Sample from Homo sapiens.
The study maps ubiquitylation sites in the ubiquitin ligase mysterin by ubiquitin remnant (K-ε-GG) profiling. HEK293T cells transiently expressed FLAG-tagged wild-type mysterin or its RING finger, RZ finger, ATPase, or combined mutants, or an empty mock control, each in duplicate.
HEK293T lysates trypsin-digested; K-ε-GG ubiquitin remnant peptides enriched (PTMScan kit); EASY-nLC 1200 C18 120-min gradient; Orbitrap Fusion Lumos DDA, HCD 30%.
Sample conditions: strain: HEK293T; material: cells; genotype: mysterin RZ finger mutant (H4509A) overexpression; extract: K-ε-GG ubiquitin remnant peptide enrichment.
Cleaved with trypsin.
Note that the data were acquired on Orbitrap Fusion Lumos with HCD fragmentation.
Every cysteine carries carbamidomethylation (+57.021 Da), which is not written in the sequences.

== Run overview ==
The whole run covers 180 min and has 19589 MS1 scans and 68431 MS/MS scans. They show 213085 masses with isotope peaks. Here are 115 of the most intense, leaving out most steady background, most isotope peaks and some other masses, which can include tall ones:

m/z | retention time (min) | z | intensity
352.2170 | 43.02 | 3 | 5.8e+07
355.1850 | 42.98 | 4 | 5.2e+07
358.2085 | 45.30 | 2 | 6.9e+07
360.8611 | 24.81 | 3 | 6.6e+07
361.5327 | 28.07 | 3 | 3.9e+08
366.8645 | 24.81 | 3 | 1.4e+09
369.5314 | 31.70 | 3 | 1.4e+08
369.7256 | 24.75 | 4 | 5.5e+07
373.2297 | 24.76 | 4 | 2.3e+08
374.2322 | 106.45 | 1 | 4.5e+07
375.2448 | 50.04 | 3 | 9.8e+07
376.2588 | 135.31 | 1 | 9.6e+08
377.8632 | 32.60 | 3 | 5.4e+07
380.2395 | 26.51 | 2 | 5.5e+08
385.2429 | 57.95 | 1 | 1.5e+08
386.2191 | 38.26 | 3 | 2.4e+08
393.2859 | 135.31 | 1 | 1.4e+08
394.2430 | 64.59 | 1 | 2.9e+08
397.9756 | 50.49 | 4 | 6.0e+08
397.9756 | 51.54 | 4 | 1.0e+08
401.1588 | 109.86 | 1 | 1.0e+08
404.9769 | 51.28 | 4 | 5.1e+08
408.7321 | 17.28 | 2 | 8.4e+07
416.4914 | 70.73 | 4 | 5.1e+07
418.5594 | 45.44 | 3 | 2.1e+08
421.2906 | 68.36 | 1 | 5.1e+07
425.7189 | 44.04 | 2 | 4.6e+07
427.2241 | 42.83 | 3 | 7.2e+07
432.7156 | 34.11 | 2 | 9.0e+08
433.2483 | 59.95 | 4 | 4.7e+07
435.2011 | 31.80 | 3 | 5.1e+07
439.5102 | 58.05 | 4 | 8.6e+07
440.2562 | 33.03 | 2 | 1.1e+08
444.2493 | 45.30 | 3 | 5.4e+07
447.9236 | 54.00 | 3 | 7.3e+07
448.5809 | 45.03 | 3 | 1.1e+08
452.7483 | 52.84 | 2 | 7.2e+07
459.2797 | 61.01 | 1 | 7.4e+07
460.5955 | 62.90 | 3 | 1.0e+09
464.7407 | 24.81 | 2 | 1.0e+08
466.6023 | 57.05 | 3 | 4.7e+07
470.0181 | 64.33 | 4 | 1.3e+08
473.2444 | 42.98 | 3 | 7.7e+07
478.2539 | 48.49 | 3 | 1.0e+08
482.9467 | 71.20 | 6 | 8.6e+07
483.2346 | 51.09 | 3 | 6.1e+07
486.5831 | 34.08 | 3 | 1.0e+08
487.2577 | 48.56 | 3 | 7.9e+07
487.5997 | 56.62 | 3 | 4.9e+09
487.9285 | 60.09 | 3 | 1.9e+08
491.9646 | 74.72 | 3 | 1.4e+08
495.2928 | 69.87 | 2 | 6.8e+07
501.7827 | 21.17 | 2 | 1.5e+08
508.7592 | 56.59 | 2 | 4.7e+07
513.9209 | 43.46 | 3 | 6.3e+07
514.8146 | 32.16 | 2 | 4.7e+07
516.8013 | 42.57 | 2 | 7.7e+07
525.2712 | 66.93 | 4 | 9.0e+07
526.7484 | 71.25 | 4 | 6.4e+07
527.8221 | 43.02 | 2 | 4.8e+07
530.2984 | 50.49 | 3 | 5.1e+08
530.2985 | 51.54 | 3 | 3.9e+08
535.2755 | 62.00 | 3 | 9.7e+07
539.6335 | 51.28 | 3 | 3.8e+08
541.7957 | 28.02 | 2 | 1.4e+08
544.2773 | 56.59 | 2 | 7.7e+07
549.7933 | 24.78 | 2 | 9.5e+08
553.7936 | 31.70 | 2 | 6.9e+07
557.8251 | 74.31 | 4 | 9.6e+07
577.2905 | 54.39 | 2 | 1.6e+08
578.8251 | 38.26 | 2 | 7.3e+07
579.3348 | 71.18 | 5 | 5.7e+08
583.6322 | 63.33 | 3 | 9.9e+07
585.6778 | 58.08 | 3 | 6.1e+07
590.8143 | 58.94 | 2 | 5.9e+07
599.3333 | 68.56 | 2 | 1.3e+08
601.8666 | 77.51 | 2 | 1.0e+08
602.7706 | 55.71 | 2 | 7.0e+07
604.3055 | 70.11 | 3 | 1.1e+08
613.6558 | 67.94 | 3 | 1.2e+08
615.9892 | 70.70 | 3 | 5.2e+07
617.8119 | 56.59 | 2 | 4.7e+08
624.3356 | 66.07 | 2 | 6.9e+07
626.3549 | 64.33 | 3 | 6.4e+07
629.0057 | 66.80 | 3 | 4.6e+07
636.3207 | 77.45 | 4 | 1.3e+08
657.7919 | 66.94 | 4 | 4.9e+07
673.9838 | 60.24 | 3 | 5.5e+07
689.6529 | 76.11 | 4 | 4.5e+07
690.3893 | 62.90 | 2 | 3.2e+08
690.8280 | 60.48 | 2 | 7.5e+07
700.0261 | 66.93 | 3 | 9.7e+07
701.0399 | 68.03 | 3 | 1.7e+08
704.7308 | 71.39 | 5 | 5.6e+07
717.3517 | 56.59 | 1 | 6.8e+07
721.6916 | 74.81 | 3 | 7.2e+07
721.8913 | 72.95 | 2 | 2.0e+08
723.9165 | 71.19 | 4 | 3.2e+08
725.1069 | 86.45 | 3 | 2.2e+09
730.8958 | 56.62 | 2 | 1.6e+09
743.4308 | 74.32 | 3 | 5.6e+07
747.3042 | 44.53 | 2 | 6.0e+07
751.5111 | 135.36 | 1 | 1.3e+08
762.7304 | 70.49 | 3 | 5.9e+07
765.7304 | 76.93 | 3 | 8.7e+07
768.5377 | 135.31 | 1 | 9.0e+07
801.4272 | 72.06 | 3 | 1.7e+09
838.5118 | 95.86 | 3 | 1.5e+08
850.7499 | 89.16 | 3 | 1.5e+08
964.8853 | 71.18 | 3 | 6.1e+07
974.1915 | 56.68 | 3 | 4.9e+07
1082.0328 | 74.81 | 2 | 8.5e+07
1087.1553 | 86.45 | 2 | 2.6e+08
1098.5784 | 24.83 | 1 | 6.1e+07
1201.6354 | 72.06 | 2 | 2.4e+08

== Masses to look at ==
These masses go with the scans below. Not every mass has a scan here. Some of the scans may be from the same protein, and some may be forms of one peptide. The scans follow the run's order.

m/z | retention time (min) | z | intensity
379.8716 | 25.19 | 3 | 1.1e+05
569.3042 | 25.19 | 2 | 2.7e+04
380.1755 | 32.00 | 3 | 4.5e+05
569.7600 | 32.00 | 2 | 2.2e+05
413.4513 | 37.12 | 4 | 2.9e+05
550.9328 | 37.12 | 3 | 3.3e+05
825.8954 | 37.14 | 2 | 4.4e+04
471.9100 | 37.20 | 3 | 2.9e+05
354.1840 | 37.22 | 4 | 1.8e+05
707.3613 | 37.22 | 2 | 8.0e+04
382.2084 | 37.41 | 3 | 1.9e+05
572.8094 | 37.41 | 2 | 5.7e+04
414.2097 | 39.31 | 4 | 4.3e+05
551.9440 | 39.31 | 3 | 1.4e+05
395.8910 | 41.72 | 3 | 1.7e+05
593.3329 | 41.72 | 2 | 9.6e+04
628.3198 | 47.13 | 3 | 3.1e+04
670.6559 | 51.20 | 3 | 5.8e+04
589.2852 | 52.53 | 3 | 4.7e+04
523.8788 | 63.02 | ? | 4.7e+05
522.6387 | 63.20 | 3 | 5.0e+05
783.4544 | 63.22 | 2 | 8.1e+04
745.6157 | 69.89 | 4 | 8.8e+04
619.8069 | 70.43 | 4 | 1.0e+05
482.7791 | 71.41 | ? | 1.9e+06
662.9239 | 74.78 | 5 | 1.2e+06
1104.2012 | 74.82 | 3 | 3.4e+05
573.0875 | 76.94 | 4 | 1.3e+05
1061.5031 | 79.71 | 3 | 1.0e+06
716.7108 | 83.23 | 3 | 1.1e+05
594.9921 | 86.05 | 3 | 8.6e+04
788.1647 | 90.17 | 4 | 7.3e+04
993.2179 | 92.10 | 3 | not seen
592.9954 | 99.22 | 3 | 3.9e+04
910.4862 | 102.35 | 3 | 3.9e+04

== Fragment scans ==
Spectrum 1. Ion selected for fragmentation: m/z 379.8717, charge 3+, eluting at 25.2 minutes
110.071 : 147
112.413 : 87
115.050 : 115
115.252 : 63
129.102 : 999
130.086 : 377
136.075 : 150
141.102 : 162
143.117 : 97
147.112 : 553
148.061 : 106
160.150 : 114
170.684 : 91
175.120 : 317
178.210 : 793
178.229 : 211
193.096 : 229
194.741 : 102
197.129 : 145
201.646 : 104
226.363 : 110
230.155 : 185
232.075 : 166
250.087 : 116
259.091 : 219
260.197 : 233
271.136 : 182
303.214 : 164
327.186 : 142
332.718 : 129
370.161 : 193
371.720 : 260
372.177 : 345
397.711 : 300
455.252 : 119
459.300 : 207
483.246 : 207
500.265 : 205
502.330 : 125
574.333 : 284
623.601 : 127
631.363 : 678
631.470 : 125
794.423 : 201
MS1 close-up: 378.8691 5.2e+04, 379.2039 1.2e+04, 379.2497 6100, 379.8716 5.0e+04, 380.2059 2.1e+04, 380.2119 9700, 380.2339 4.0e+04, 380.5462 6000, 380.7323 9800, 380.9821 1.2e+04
Interpretation: TK(gg)GYDGVKR
Confidence: 0.99
From: Sentrin-specific protease 3 (SENP3, Q9H4L4)
Peak annotations: 136.075 (imm(Y)) | 175.120 (y1) | 201.646 (y3^2) | 230.155 (y4^2) | 303.214 (y2) | 397.711 (y7^2) | 459.300 (y4) | 574.333 (y5) | 794.423 (y7)

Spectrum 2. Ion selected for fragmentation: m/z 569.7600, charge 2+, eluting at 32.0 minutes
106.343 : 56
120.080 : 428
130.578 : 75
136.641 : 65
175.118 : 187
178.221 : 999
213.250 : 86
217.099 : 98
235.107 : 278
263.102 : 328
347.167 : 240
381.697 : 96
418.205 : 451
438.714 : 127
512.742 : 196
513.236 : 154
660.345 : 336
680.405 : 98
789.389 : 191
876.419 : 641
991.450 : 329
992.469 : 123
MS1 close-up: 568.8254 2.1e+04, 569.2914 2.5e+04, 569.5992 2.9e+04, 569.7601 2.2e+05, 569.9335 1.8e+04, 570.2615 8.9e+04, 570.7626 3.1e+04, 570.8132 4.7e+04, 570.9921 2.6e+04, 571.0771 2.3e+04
Interpretation: FDSEK(gg)AGDR
Confidence: 0.99
From: 26S proteasome regulatory subunit 6A (PSMC3, P17980)
Peak annotations: 120.080 (imm(F)) | 175.118 (y1) | 235.107 (a2) | 263.102 (b2) | 347.167 (y3) | 418.205 (y4) | 438.714 (y7^2) | 660.345 (y5) | 789.389 (y6) | 876.419 (y7) | 991.450 (y8)

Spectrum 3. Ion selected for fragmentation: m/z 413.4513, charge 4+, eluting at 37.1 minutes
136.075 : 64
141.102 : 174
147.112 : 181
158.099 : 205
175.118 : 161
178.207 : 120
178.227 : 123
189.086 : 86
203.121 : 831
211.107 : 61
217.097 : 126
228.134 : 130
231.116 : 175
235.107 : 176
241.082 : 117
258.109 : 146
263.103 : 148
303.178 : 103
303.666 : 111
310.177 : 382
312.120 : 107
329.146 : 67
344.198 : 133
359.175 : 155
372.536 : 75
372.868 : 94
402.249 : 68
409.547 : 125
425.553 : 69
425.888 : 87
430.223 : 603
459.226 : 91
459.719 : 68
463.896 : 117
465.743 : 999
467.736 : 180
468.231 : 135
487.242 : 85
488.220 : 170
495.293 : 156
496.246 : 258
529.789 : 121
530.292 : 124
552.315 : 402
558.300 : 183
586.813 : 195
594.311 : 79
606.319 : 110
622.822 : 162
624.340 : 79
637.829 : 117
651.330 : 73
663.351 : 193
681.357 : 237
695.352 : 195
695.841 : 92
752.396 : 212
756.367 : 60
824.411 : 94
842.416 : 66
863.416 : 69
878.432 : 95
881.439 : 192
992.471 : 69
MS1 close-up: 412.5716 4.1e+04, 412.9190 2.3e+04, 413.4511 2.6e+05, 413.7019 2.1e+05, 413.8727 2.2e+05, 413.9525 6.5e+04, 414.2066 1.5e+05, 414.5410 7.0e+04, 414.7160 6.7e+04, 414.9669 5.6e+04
Interpretation: FDSEK(gg)AGDREVQR
Confidence: 0.99
From: 26S proteasome regulatory subunit 6A (PSMC3, P17980)
Peak annotations: 175.118 (y1) | 235.107 (a2) | 263.103 (b2) | 303.178 (y2) | 344.198 (y5^2) | 402.249 (y3) | 430.223 (y7^2) | 465.743 (y8^2) | 586.813 (y9^2) | 651.330 (y10^2) | 842.416 (y7-NH3)

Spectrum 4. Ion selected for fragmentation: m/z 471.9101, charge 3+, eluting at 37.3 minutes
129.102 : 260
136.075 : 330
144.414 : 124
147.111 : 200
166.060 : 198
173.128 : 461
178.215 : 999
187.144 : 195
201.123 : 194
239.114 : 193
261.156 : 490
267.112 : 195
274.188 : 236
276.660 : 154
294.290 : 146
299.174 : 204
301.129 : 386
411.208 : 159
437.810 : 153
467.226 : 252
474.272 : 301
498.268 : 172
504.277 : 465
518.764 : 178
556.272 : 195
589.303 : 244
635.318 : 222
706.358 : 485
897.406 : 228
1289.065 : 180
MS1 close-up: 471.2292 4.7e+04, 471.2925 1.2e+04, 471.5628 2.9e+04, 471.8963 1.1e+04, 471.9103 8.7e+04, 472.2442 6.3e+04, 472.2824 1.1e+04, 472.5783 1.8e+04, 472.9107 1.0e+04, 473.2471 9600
Interpretation: VTHELQAMK(gg)DK
Confidence: 0.95
From: 26S proteasome regulatory subunit 6A (PSMC3, P17980)
Peak annotations: 129.102 (y1-H2O) | 147.111 (y1) | 173.128 (a2) | 201.123 (b2) | 467.226 (b4) | 504.277 (y3) | 635.318 (y4) | 706.358 (y5)

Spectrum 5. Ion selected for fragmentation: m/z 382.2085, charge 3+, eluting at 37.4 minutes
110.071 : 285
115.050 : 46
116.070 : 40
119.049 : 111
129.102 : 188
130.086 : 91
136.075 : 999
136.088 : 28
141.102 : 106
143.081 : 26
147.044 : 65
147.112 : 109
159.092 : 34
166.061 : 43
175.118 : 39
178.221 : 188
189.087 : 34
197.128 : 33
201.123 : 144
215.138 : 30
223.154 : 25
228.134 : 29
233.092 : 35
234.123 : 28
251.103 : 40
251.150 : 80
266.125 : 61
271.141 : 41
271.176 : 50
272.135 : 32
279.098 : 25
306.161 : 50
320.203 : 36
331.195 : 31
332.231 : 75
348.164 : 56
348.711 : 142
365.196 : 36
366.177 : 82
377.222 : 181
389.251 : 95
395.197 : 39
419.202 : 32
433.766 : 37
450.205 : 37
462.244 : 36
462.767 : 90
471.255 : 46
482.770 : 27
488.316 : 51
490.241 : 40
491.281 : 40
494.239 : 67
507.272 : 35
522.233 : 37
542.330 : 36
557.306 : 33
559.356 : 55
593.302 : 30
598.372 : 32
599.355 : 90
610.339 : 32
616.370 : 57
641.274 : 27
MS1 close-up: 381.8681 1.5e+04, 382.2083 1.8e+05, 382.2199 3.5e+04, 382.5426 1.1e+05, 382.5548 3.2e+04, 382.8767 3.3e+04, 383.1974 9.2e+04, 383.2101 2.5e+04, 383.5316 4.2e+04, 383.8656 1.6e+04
Interpretation: YDLHQVK(gg)K
Confidence: 0.99
From: Myb-binding protein 1A (MYBBP1A, Q9BQG0)
Peak annotations: 110.071 (imm(H)) | 129.102 (y1-H2O) | 130.086 (y1-NH3) | 136.075 (imm(Y)) | 147.112 (y1) | 223.154 (internal-LH-CO) | 228.134 (internal-QV) | 251.103 (a2) | 251.150 (internal-LH) | 266.125 (internal-HQ) | 279.098 (b2) | 365.196 (internal-HQV) | 366.177 (internal-DLH) | 377.222 (y5^2) | 389.251 (y2) | 433.766 (y6^2) | 482.770 (y7-NH3^2) | 488.316 (y3) | 491.281 (y7^2) | 494.239 (internal-DLHQ) | 599.355 (y4-NH3) | 616.370 (y4)

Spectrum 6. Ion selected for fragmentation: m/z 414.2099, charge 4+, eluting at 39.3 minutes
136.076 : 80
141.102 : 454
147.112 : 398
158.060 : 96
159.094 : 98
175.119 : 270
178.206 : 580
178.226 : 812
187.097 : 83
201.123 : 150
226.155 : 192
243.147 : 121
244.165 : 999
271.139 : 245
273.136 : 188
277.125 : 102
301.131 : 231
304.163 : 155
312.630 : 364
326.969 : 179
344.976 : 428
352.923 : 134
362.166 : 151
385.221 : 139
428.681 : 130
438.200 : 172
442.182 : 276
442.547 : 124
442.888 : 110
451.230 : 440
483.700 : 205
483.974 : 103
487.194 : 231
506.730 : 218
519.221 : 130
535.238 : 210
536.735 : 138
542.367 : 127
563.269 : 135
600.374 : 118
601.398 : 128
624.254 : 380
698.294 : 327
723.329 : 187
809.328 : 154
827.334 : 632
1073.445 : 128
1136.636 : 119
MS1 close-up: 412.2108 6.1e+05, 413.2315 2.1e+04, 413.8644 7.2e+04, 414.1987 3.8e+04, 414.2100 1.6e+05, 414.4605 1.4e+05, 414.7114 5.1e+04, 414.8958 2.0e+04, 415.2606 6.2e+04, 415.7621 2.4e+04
Interpretation: HYGEHVCTAK(gg)LPK
Confidence: 0.99
From: Myb-binding protein 1A (MYBBP1A, Q9BQG0)
Peak annotations: 136.076 (imm(Y)) | 147.112 (y1) | 226.155 (y2-H2O) | 244.165 (y2) | 273.136 (a2) | 301.131 (b2) | 312.630 (b5^2) | 362.166 (b6^2) | 442.182 (b7^2) | 483.700 (b8-H2O^2) | 487.194 (b4) | 519.221 (b9-H2O^2) | 624.254 (b5) | 723.329 (b6)

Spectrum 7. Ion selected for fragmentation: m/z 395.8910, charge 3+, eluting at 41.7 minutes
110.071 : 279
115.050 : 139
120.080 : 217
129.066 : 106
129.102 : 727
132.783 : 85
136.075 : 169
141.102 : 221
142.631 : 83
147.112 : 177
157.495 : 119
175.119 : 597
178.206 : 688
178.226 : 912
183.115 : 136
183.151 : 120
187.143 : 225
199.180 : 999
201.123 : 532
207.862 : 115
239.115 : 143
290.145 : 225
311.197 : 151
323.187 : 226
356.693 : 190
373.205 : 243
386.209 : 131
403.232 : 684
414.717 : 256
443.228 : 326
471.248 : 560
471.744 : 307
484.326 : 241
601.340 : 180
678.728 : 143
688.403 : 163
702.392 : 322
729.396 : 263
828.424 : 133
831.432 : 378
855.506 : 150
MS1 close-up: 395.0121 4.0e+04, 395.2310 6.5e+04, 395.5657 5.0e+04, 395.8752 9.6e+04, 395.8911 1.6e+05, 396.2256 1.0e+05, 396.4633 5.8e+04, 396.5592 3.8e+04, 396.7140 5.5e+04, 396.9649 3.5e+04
Interpretation: LIQEGK(gg)LDR
Confidence: 0.99
From: NADH dehydrogenase [ubiquinone] 1 beta subcomplex subunit 4 (NDUFB4, O95168)
Peak annotations: 175.119 (y1) | 199.180 (a2) | 290.145 (y2) | 323.187 (y4^2) | 403.232 (y3) | 471.248 (y7-H2O^2) | 702.392 (y5) | 831.432 (y6)

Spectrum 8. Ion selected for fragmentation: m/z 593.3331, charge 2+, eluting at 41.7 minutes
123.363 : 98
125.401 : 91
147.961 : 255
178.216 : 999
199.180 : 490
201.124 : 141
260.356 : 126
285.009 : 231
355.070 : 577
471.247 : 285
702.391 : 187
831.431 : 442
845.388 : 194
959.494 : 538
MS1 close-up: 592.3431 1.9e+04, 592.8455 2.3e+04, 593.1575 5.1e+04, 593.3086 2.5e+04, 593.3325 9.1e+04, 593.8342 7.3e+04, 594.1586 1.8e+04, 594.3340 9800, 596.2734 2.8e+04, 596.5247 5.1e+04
Interpretation: LIQEGK(gg)LDR
Confidence: 0.90
From: NADH dehydrogenase [ubiquinone] 1 beta subcomplex subunit 4 (NDUFB4, O95168)
Peak annotations: 199.180 (a2) | 471.247 (y7-H2O^2) | 702.391 (y5) | 831.431 (y6) | 959.494 (y7)

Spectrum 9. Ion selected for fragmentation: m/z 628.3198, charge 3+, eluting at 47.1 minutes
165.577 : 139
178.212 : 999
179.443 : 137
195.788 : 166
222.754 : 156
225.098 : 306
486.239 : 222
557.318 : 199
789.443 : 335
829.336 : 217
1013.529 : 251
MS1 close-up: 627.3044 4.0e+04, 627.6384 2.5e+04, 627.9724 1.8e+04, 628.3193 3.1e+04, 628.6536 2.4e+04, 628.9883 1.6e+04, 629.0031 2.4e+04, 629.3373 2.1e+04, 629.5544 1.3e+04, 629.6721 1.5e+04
Interpretation: SHAAK(gg)CPDIATQLAGTK
Confidence: 0.60
From: Glutathione synthetase (GSS, P48637), if the peptide is right
Peak annotations: 225.098 (b2) | 789.443 (y8)

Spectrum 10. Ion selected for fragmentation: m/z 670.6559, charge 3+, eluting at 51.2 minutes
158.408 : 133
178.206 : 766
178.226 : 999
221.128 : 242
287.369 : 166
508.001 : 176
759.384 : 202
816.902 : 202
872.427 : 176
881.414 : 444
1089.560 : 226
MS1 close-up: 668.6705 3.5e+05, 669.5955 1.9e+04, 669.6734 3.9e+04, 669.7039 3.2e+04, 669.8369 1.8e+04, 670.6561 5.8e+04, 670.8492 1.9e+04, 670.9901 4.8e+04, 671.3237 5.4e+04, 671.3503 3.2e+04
Interpretation: TFEDISEK(gg)GSLDQDRR
Confidence: 0.60
From: Glutathione synthetase (GSS, P48637), if the peptide is right
Peak annotations: 221.128 (a2) | 759.384 (y12^2) | 816.902 (y13^2) | 872.427 (y7-NH3) | 881.414 (y14^2)

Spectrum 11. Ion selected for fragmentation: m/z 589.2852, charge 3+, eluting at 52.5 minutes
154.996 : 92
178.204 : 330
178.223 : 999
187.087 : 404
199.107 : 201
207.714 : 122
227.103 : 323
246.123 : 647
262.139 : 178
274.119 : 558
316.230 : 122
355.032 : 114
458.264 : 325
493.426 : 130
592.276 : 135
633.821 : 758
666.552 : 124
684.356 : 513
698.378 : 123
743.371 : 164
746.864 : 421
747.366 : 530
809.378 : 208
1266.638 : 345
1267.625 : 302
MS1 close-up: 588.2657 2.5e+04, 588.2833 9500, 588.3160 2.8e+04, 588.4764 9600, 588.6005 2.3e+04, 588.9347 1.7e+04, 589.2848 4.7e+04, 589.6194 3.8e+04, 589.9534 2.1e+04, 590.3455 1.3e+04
Interpretation: SWPEPDQK(gg)PEPVDK
Confidence: 0.90
From: Ubiquitin-like protein 7 (UBL7, Q96S82)
Peak annotations: 199.107 (internal-PE-CO) | 227.103 (internal-PE) | 246.123 (a2) | 262.139 (y2) | 274.119 (b2) | 458.264 (y4) | 633.821 (y10^2) | 684.356 (y6) | 746.864 (y12^2) | 747.366 (y12^2 M+1) | 809.378 (internal-PEPDQK(gg)) | 1266.638 (y10)

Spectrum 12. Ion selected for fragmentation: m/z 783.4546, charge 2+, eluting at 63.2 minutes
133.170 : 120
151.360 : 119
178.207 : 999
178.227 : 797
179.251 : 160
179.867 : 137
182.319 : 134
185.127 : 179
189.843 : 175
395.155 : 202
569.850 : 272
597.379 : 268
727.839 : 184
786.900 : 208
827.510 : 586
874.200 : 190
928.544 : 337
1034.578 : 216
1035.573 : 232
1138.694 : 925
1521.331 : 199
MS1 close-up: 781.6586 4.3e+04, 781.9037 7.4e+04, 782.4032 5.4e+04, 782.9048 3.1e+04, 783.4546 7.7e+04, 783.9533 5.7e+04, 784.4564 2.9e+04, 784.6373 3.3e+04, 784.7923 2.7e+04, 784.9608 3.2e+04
Interpretation: LADQPLTPK(gg)SILR
Confidence: 0.90
From: Ubiquitin-like protein 7 (UBL7, Q96S82)
Peak annotations: 185.127 (b2) | 569.850 (y9^2) | 827.510 (y6) | 1138.694 (y9)

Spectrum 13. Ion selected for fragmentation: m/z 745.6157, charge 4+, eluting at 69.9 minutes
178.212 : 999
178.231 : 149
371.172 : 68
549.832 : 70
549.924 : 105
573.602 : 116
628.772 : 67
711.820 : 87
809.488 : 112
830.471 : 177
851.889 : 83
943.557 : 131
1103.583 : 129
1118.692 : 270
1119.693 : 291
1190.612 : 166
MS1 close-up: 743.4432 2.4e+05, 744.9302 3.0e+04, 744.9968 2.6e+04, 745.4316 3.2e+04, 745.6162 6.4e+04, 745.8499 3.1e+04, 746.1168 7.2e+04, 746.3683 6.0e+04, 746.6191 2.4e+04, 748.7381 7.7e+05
Interpretation: QK(gg)AGTDPSHMPTGPQAASCLDLNLVTR
Confidence: 0.90
From: Myb-binding protein 1A (MYBBP1A, Q9BQG0)
Peak annotations: 549.924 (b15^3) | 573.602 (b16^3) | 711.820 (b13^2) | 830.471 (y7) | 943.557 (y8) | 1103.583 (y9) | 1190.612 (y10)

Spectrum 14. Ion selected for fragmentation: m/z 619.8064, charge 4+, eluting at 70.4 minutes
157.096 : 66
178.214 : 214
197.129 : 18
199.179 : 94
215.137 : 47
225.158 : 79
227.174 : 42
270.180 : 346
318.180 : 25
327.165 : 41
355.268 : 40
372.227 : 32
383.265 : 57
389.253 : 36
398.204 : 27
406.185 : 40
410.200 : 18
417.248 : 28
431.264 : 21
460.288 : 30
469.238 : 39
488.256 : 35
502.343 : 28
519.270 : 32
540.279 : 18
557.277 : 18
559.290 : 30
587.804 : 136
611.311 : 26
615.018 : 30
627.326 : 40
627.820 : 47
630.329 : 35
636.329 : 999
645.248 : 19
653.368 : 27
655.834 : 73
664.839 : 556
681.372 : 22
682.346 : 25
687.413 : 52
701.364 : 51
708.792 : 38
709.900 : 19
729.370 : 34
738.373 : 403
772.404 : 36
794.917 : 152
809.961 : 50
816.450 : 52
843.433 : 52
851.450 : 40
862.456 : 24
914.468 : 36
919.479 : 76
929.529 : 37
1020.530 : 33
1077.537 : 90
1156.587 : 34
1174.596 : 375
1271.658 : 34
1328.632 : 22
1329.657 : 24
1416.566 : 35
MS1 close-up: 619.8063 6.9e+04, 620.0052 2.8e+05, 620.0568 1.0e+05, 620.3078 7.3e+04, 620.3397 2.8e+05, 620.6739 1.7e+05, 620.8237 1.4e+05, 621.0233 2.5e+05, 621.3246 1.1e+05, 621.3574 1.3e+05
Interpretation: GATELTHEDYMEGILEVQAKK(gg)
Confidence: 0.85
From: 26S proteasome regulatory subunit 6A (PSMC3, P17980)
Peak annotations: 372.227 (y2-NH3) | 389.253 (y2) | 460.288 (y3) | 687.413 (y5) | 708.792 (b13-H2O^2) | 816.450 (y6) | 929.529 (y7) | 1174.596 (y19^2) | 1416.566 (b13-H2O)

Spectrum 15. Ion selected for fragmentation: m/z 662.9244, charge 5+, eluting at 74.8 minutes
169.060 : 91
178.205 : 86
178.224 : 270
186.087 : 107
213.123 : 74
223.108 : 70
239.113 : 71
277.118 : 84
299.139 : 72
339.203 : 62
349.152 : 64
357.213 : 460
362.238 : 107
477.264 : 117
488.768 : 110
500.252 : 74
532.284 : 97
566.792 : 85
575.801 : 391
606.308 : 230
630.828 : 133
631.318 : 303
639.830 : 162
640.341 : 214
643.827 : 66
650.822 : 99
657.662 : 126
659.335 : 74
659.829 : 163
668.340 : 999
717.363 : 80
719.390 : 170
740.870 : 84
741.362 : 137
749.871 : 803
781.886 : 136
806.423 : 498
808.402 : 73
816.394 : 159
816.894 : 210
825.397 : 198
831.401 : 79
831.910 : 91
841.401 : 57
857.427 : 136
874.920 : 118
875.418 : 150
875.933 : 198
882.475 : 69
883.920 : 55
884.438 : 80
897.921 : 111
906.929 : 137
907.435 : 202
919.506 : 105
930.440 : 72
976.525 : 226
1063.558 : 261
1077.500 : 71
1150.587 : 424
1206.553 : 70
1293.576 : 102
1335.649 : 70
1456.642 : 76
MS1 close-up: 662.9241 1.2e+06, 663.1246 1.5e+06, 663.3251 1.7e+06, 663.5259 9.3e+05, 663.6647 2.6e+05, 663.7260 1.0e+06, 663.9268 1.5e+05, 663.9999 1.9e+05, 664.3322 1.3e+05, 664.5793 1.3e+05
Interpretation: KVEPWK(gg)EQFFESYYGQSSGLSLEDSKK
Confidence: 0.99
From: Putative Polycomb group protein ASXL2 (ASXL2, Q76L83)
Peak annotations: 186.087 (internal-GQ) | 277.118 (internal-FE) | 339.203 (b3-H2O) | 349.152 (internal-YGQ) | 357.213 (b3) | 362.238 (y3) | 477.264 (y4) | 488.768 (y9^2) | 500.252 (y14^3) | 532.284 (y10^2) | 566.792 (y11-H2O^2) | 575.801 (y11^2) | 606.308 (y5) | 630.828 (y12-H2O^2) | 631.318 (y12-NH3^2) | 639.830 (y12^2) | 640.341 (b5) | 643.827 (b9^2) | 659.829 (y13-NH3^2) | 668.340 (y13^2) | 717.363 (b10^2) | 719.390 (y6) | 740.870 (y14-H2O^2) | 741.362 (y14-NH3^2) | 749.871 (y14^2) | 781.886 (b11^2) | 806.423 (y7) | 816.394 (b12-H2O^2) | 816.894 (b12-NH3^2) | 825.397 (b12^2) | 831.401 (y15^2) | 831.910 (y15^2 M+1) | 874.920 (y16^2) | 875.418 (y16^2 M+1) | 882.475 (b6) | 897.921 (b13-H2O^2) | 906.929 (b13^2) | 907.435 (b13^2 M+1) | 919.506 (y8) | 930.440 (y17-H2O^2) | 976.525 (y9) | 1063.558 (y10) | 1077.500 (y19-H2O^2) | 1150.587 (y11) | 1206.553 (y21-NH3^2)

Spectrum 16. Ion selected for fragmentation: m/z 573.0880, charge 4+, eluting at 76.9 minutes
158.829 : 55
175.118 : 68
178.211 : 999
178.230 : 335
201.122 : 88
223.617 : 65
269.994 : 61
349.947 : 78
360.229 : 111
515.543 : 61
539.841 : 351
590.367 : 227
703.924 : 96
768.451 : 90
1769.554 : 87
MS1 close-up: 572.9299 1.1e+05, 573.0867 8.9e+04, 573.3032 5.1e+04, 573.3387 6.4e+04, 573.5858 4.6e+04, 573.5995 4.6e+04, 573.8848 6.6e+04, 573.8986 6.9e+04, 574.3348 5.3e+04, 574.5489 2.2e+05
Interpretation: LSK(gg)PTLENLTPVVLRPEIR
Confidence: 0.90
From: Caspase-9 (CASP9, P55211)
Peak annotations: 175.118 (y1) | 201.122 (b2) | 360.229 (y9^3) | 539.841 (y9^2) | 590.367 (y10^2) | 703.924 (y12^2) | 768.451 (y13^2)

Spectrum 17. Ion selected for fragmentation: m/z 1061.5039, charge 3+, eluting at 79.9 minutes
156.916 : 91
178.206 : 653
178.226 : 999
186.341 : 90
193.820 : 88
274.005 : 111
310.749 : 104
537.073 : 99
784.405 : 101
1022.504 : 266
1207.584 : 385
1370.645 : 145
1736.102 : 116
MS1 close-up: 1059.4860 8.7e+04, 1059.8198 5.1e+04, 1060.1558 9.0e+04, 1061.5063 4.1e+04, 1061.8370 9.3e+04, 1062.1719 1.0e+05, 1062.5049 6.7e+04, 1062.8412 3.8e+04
Interpretation: K(gg)VEPWKEQFFESYYGQSSGLSLEDSK
Confidence: 0.30
Next best: KVEPWK(gg)EQFFESYYGQSSGLSLEDSK, probability 0.25
Same sequence; the site is what is uncertain.
From: Putative Polycomb group protein ASXL2 (ASXL2, Q76L83), if the peptide is right
Peak annotations under the best match: 1022.504 (y10) | 1207.584 (y12) | 1370.645 (y13)

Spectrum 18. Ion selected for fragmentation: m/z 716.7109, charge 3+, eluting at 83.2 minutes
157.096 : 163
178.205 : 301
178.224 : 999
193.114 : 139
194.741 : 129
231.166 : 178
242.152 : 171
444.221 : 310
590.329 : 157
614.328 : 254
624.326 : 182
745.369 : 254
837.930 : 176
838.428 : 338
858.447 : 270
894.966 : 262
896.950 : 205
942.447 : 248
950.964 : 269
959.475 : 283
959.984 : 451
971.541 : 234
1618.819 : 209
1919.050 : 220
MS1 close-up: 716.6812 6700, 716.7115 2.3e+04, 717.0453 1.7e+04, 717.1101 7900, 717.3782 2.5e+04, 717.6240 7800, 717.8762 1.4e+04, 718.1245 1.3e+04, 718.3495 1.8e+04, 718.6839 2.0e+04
Interpretation: VGEFSGANKEKLEATINELV
Confidence: 0.90
From: Thioredoxin (TXN, P10599)
Peak annotations: 157.096 (b2) | 231.166 (y2) | 837.930 (b16^2) | 838.428 (b16^2 M+1) | 858.447 (y16^2) | 894.966 (b17^2) | 950.964 (b18-NH3^2) | 959.475 (b18^2) | 959.984 (b18^2 M+1)

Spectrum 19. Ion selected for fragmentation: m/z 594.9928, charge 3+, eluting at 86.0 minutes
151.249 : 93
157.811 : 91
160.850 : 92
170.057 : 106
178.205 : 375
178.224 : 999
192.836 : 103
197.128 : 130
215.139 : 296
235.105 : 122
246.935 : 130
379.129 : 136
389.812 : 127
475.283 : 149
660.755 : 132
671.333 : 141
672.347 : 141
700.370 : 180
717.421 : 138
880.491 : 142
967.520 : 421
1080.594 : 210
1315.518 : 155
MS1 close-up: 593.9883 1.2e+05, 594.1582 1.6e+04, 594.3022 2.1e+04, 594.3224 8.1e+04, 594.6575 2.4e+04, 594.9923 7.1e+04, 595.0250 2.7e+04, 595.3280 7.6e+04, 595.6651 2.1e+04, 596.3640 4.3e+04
Interpretation: ELVVDFLSYK(gg)LSQK
Confidence: 0.90
From: Bcl-2-like protein 1 (BCL2L1, Q07817)
Peak annotations: 215.139 (a2) | 475.283 (y4) | 717.421 (y5) | 880.491 (y6) | 967.520 (y7) | 1080.594 (y8)

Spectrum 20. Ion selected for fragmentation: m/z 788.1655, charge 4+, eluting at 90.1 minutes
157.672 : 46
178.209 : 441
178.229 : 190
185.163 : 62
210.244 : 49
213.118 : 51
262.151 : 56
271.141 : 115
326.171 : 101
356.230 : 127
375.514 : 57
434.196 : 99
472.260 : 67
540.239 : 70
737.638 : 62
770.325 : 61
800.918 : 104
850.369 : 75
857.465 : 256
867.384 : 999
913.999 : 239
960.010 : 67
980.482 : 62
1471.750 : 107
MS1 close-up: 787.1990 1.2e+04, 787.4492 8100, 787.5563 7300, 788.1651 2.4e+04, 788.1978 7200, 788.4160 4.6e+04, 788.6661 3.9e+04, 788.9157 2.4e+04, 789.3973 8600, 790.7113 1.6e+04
Interpretation: LK(gg)PGDLVGVNKDSYLILETLPTEYDSR
Confidence: 0.90
From: 26S proteasome regulatory subunit 6A (PSMC3, P17980)
Peak annotations: 262.151 (y2) | 271.141 (internal-GVN) | 356.230 (b2) | 434.196 (y7^2) | 540.239 (y4) | 770.325 (y6) | 800.918 (b14^2) | 850.369 (y7-NH3) | 857.465 (b15^2) | 867.384 (y7) | 913.999 (b16^2) | 980.482 (y8)

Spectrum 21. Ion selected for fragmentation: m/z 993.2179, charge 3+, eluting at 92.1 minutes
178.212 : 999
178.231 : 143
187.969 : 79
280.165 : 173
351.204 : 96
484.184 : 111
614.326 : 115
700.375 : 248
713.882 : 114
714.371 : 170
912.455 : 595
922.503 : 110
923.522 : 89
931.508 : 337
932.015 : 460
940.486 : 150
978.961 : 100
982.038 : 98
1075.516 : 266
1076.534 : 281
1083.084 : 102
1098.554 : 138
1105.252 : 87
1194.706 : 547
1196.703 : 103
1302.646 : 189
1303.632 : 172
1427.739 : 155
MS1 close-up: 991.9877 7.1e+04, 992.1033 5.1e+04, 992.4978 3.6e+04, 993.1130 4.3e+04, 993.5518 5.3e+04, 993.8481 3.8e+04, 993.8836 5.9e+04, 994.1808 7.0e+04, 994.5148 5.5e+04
Interpretation: GILQLDKVDVIPVTAINLYPDGPEK(gg)R
Confidence: 0.60
From: Glycoprotein integral membrane protein 1 (GINM1, Q9NU53), if the peptide is right
Peak annotations: 700.375 (y5) | 912.455 (y7) | 1075.516 (y8) | 1194.706 (b11) | 1302.646 (y10)

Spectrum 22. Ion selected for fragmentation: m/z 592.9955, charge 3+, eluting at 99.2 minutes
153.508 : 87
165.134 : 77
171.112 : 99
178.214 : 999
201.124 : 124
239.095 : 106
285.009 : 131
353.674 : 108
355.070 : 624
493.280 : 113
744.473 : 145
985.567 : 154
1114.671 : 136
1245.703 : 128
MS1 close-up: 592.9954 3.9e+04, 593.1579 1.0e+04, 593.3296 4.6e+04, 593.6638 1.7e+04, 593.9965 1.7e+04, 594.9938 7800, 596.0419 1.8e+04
Interpretation: LSMSLMEQLLK(gg)TLR
Confidence: 0.90
From: Nucleoporin NUP188 (NUP188, Q5SRE5)
Peak annotations: 201.124 (b2) | 744.473 (y5) | 1114.671 (y8) | 1245.703 (y9)

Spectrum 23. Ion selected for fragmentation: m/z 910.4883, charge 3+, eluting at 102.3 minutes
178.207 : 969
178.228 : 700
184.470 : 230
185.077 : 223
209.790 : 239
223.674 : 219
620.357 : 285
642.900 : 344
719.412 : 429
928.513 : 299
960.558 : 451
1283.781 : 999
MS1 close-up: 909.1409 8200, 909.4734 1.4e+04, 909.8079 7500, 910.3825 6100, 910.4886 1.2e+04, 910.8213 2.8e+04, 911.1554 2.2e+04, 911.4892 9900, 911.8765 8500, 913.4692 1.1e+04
Interpretation: STSLSK(gg)ASPESQEPLIQLVQAFVR
Confidence: 0.60
From: Nucleoporin NUP188 (NUP188, Q5SRE5), if the peptide is right
Peak annotations: 620.357 (y5) | 719.412 (y6) | 960.558 (y8) | 1283.781 (y11)

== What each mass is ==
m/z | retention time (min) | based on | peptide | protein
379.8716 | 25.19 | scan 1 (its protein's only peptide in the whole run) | TK(gg)GYDGVKR | SENP3 (rests on one peptide)
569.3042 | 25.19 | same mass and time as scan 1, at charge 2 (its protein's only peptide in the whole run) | TK(gg)GYDGVKR | SENP3 (rests on one peptide)
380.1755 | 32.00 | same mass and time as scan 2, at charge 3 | FDSEK(gg)AGDR | PSMC3
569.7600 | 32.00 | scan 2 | FDSEK(gg)AGDR | PSMC3
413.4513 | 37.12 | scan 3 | FDSEK(gg)AGDREVQR | PSMC3
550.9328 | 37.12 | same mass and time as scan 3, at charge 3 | FDSEK(gg)AGDREVQR | PSMC3
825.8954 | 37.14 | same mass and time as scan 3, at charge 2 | FDSEK(gg)AGDREVQR | PSMC3
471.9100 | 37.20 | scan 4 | VTHELQAMK(gg)DK | PSMC3
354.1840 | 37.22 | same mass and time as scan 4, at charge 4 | VTHELQAMK(gg)DK | PSMC3
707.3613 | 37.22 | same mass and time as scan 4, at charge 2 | VTHELQAMK(gg)DK | PSMC3
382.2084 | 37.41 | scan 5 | YDLHQVK(gg)K | MYBBP1A
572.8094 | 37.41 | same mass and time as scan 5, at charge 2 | YDLHQVK(gg)K | MYBBP1A
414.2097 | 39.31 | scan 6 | HYGEHVCTAK(gg)LPK | MYBBP1A
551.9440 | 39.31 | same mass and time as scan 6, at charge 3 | HYGEHVCTAK(gg)LPK | MYBBP1A
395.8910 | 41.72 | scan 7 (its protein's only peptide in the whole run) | LIQEGK(gg)LDR | NDUFB4 (rests on one peptide)
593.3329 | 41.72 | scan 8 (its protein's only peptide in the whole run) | LIQEGK(gg)LDR | NDUFB4 (rests on one peptide)
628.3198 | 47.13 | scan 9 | SHAAK(gg)CPDIATQLAGTK (uncertain) | GSS, if the peptide is right
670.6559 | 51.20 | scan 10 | TFEDISEK(gg)GSLDQDRR (uncertain) | GSS, if the peptide is right
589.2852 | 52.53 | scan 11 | SWPEPDQK(gg)PEPVDK | UBL7
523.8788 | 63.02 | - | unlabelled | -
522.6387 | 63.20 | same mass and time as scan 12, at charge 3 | LADQPLTPK(gg)SILR | UBL7
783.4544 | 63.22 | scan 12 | LADQPLTPK(gg)SILR | UBL7
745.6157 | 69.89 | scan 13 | QK(gg)AGTDPSHMPTGPQAASCLDLNLVTR | MYBBP1A
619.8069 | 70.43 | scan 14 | GATELTHEDYMEGILEVQAKK(gg) | PSMC3
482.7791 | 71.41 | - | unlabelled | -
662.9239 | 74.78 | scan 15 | KVEPWK(gg)EQFFESYYGQSSGLSLEDSKK | ASXL2
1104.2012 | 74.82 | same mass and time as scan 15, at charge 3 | KVEPWK(gg)EQFFESYYGQSSGLSLEDSKK | ASXL2
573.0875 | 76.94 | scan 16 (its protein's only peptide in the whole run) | LSK(gg)PTLENLTPVVLRPEIR | CASP9 (rests on one peptide)
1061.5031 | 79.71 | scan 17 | K(gg)VEPWKEQFFESYYGQSSGLSLEDSK (only a guess) | ASXL2, if the peptide is right
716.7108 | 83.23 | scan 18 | VGEFSGANKEKLEATINELV | TXN
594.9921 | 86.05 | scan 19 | ELVVDFLSYK(gg)LSQK | BCL2L1
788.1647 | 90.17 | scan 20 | LK(gg)PGDLVGVNKDSYLILETLPTEYDSR | PSMC3
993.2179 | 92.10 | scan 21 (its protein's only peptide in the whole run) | GILQLDKVDVIPVTAINLYPDGPEK(gg)R (uncertain) | GINM1, if the peptide is right (rests on one peptide)
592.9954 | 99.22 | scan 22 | LSMSLMEQLLK(gg)TLR | NUP188
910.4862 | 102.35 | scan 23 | STSLSK(gg)ASPESQEPLIQLVQAFVR (uncertain) | NUP188, if the peptide is right

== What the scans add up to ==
- Scans 2, 3, 4, 14 and 20: 5 peptides of 26S proteasome regulatory subunit 6A (PSMC3, P17980). These scans cover residues 62-72, 145-171, 296-308 and 411-431 of its 439 residues.
- Scans 5, 6 and 13: 3 peptides of Myb-binding protein 1A (MYBBP1A, Q9BQG0). These scans cover residues 119-126, 332-344 and 950-976 of its 1328 residues.
- Scans 11 and 12: 2 peptides of Ubiquitin-like protein 7 (UBL7, Q96S82). These scans cover residues 12-24 and 93-106 of its 380 residues.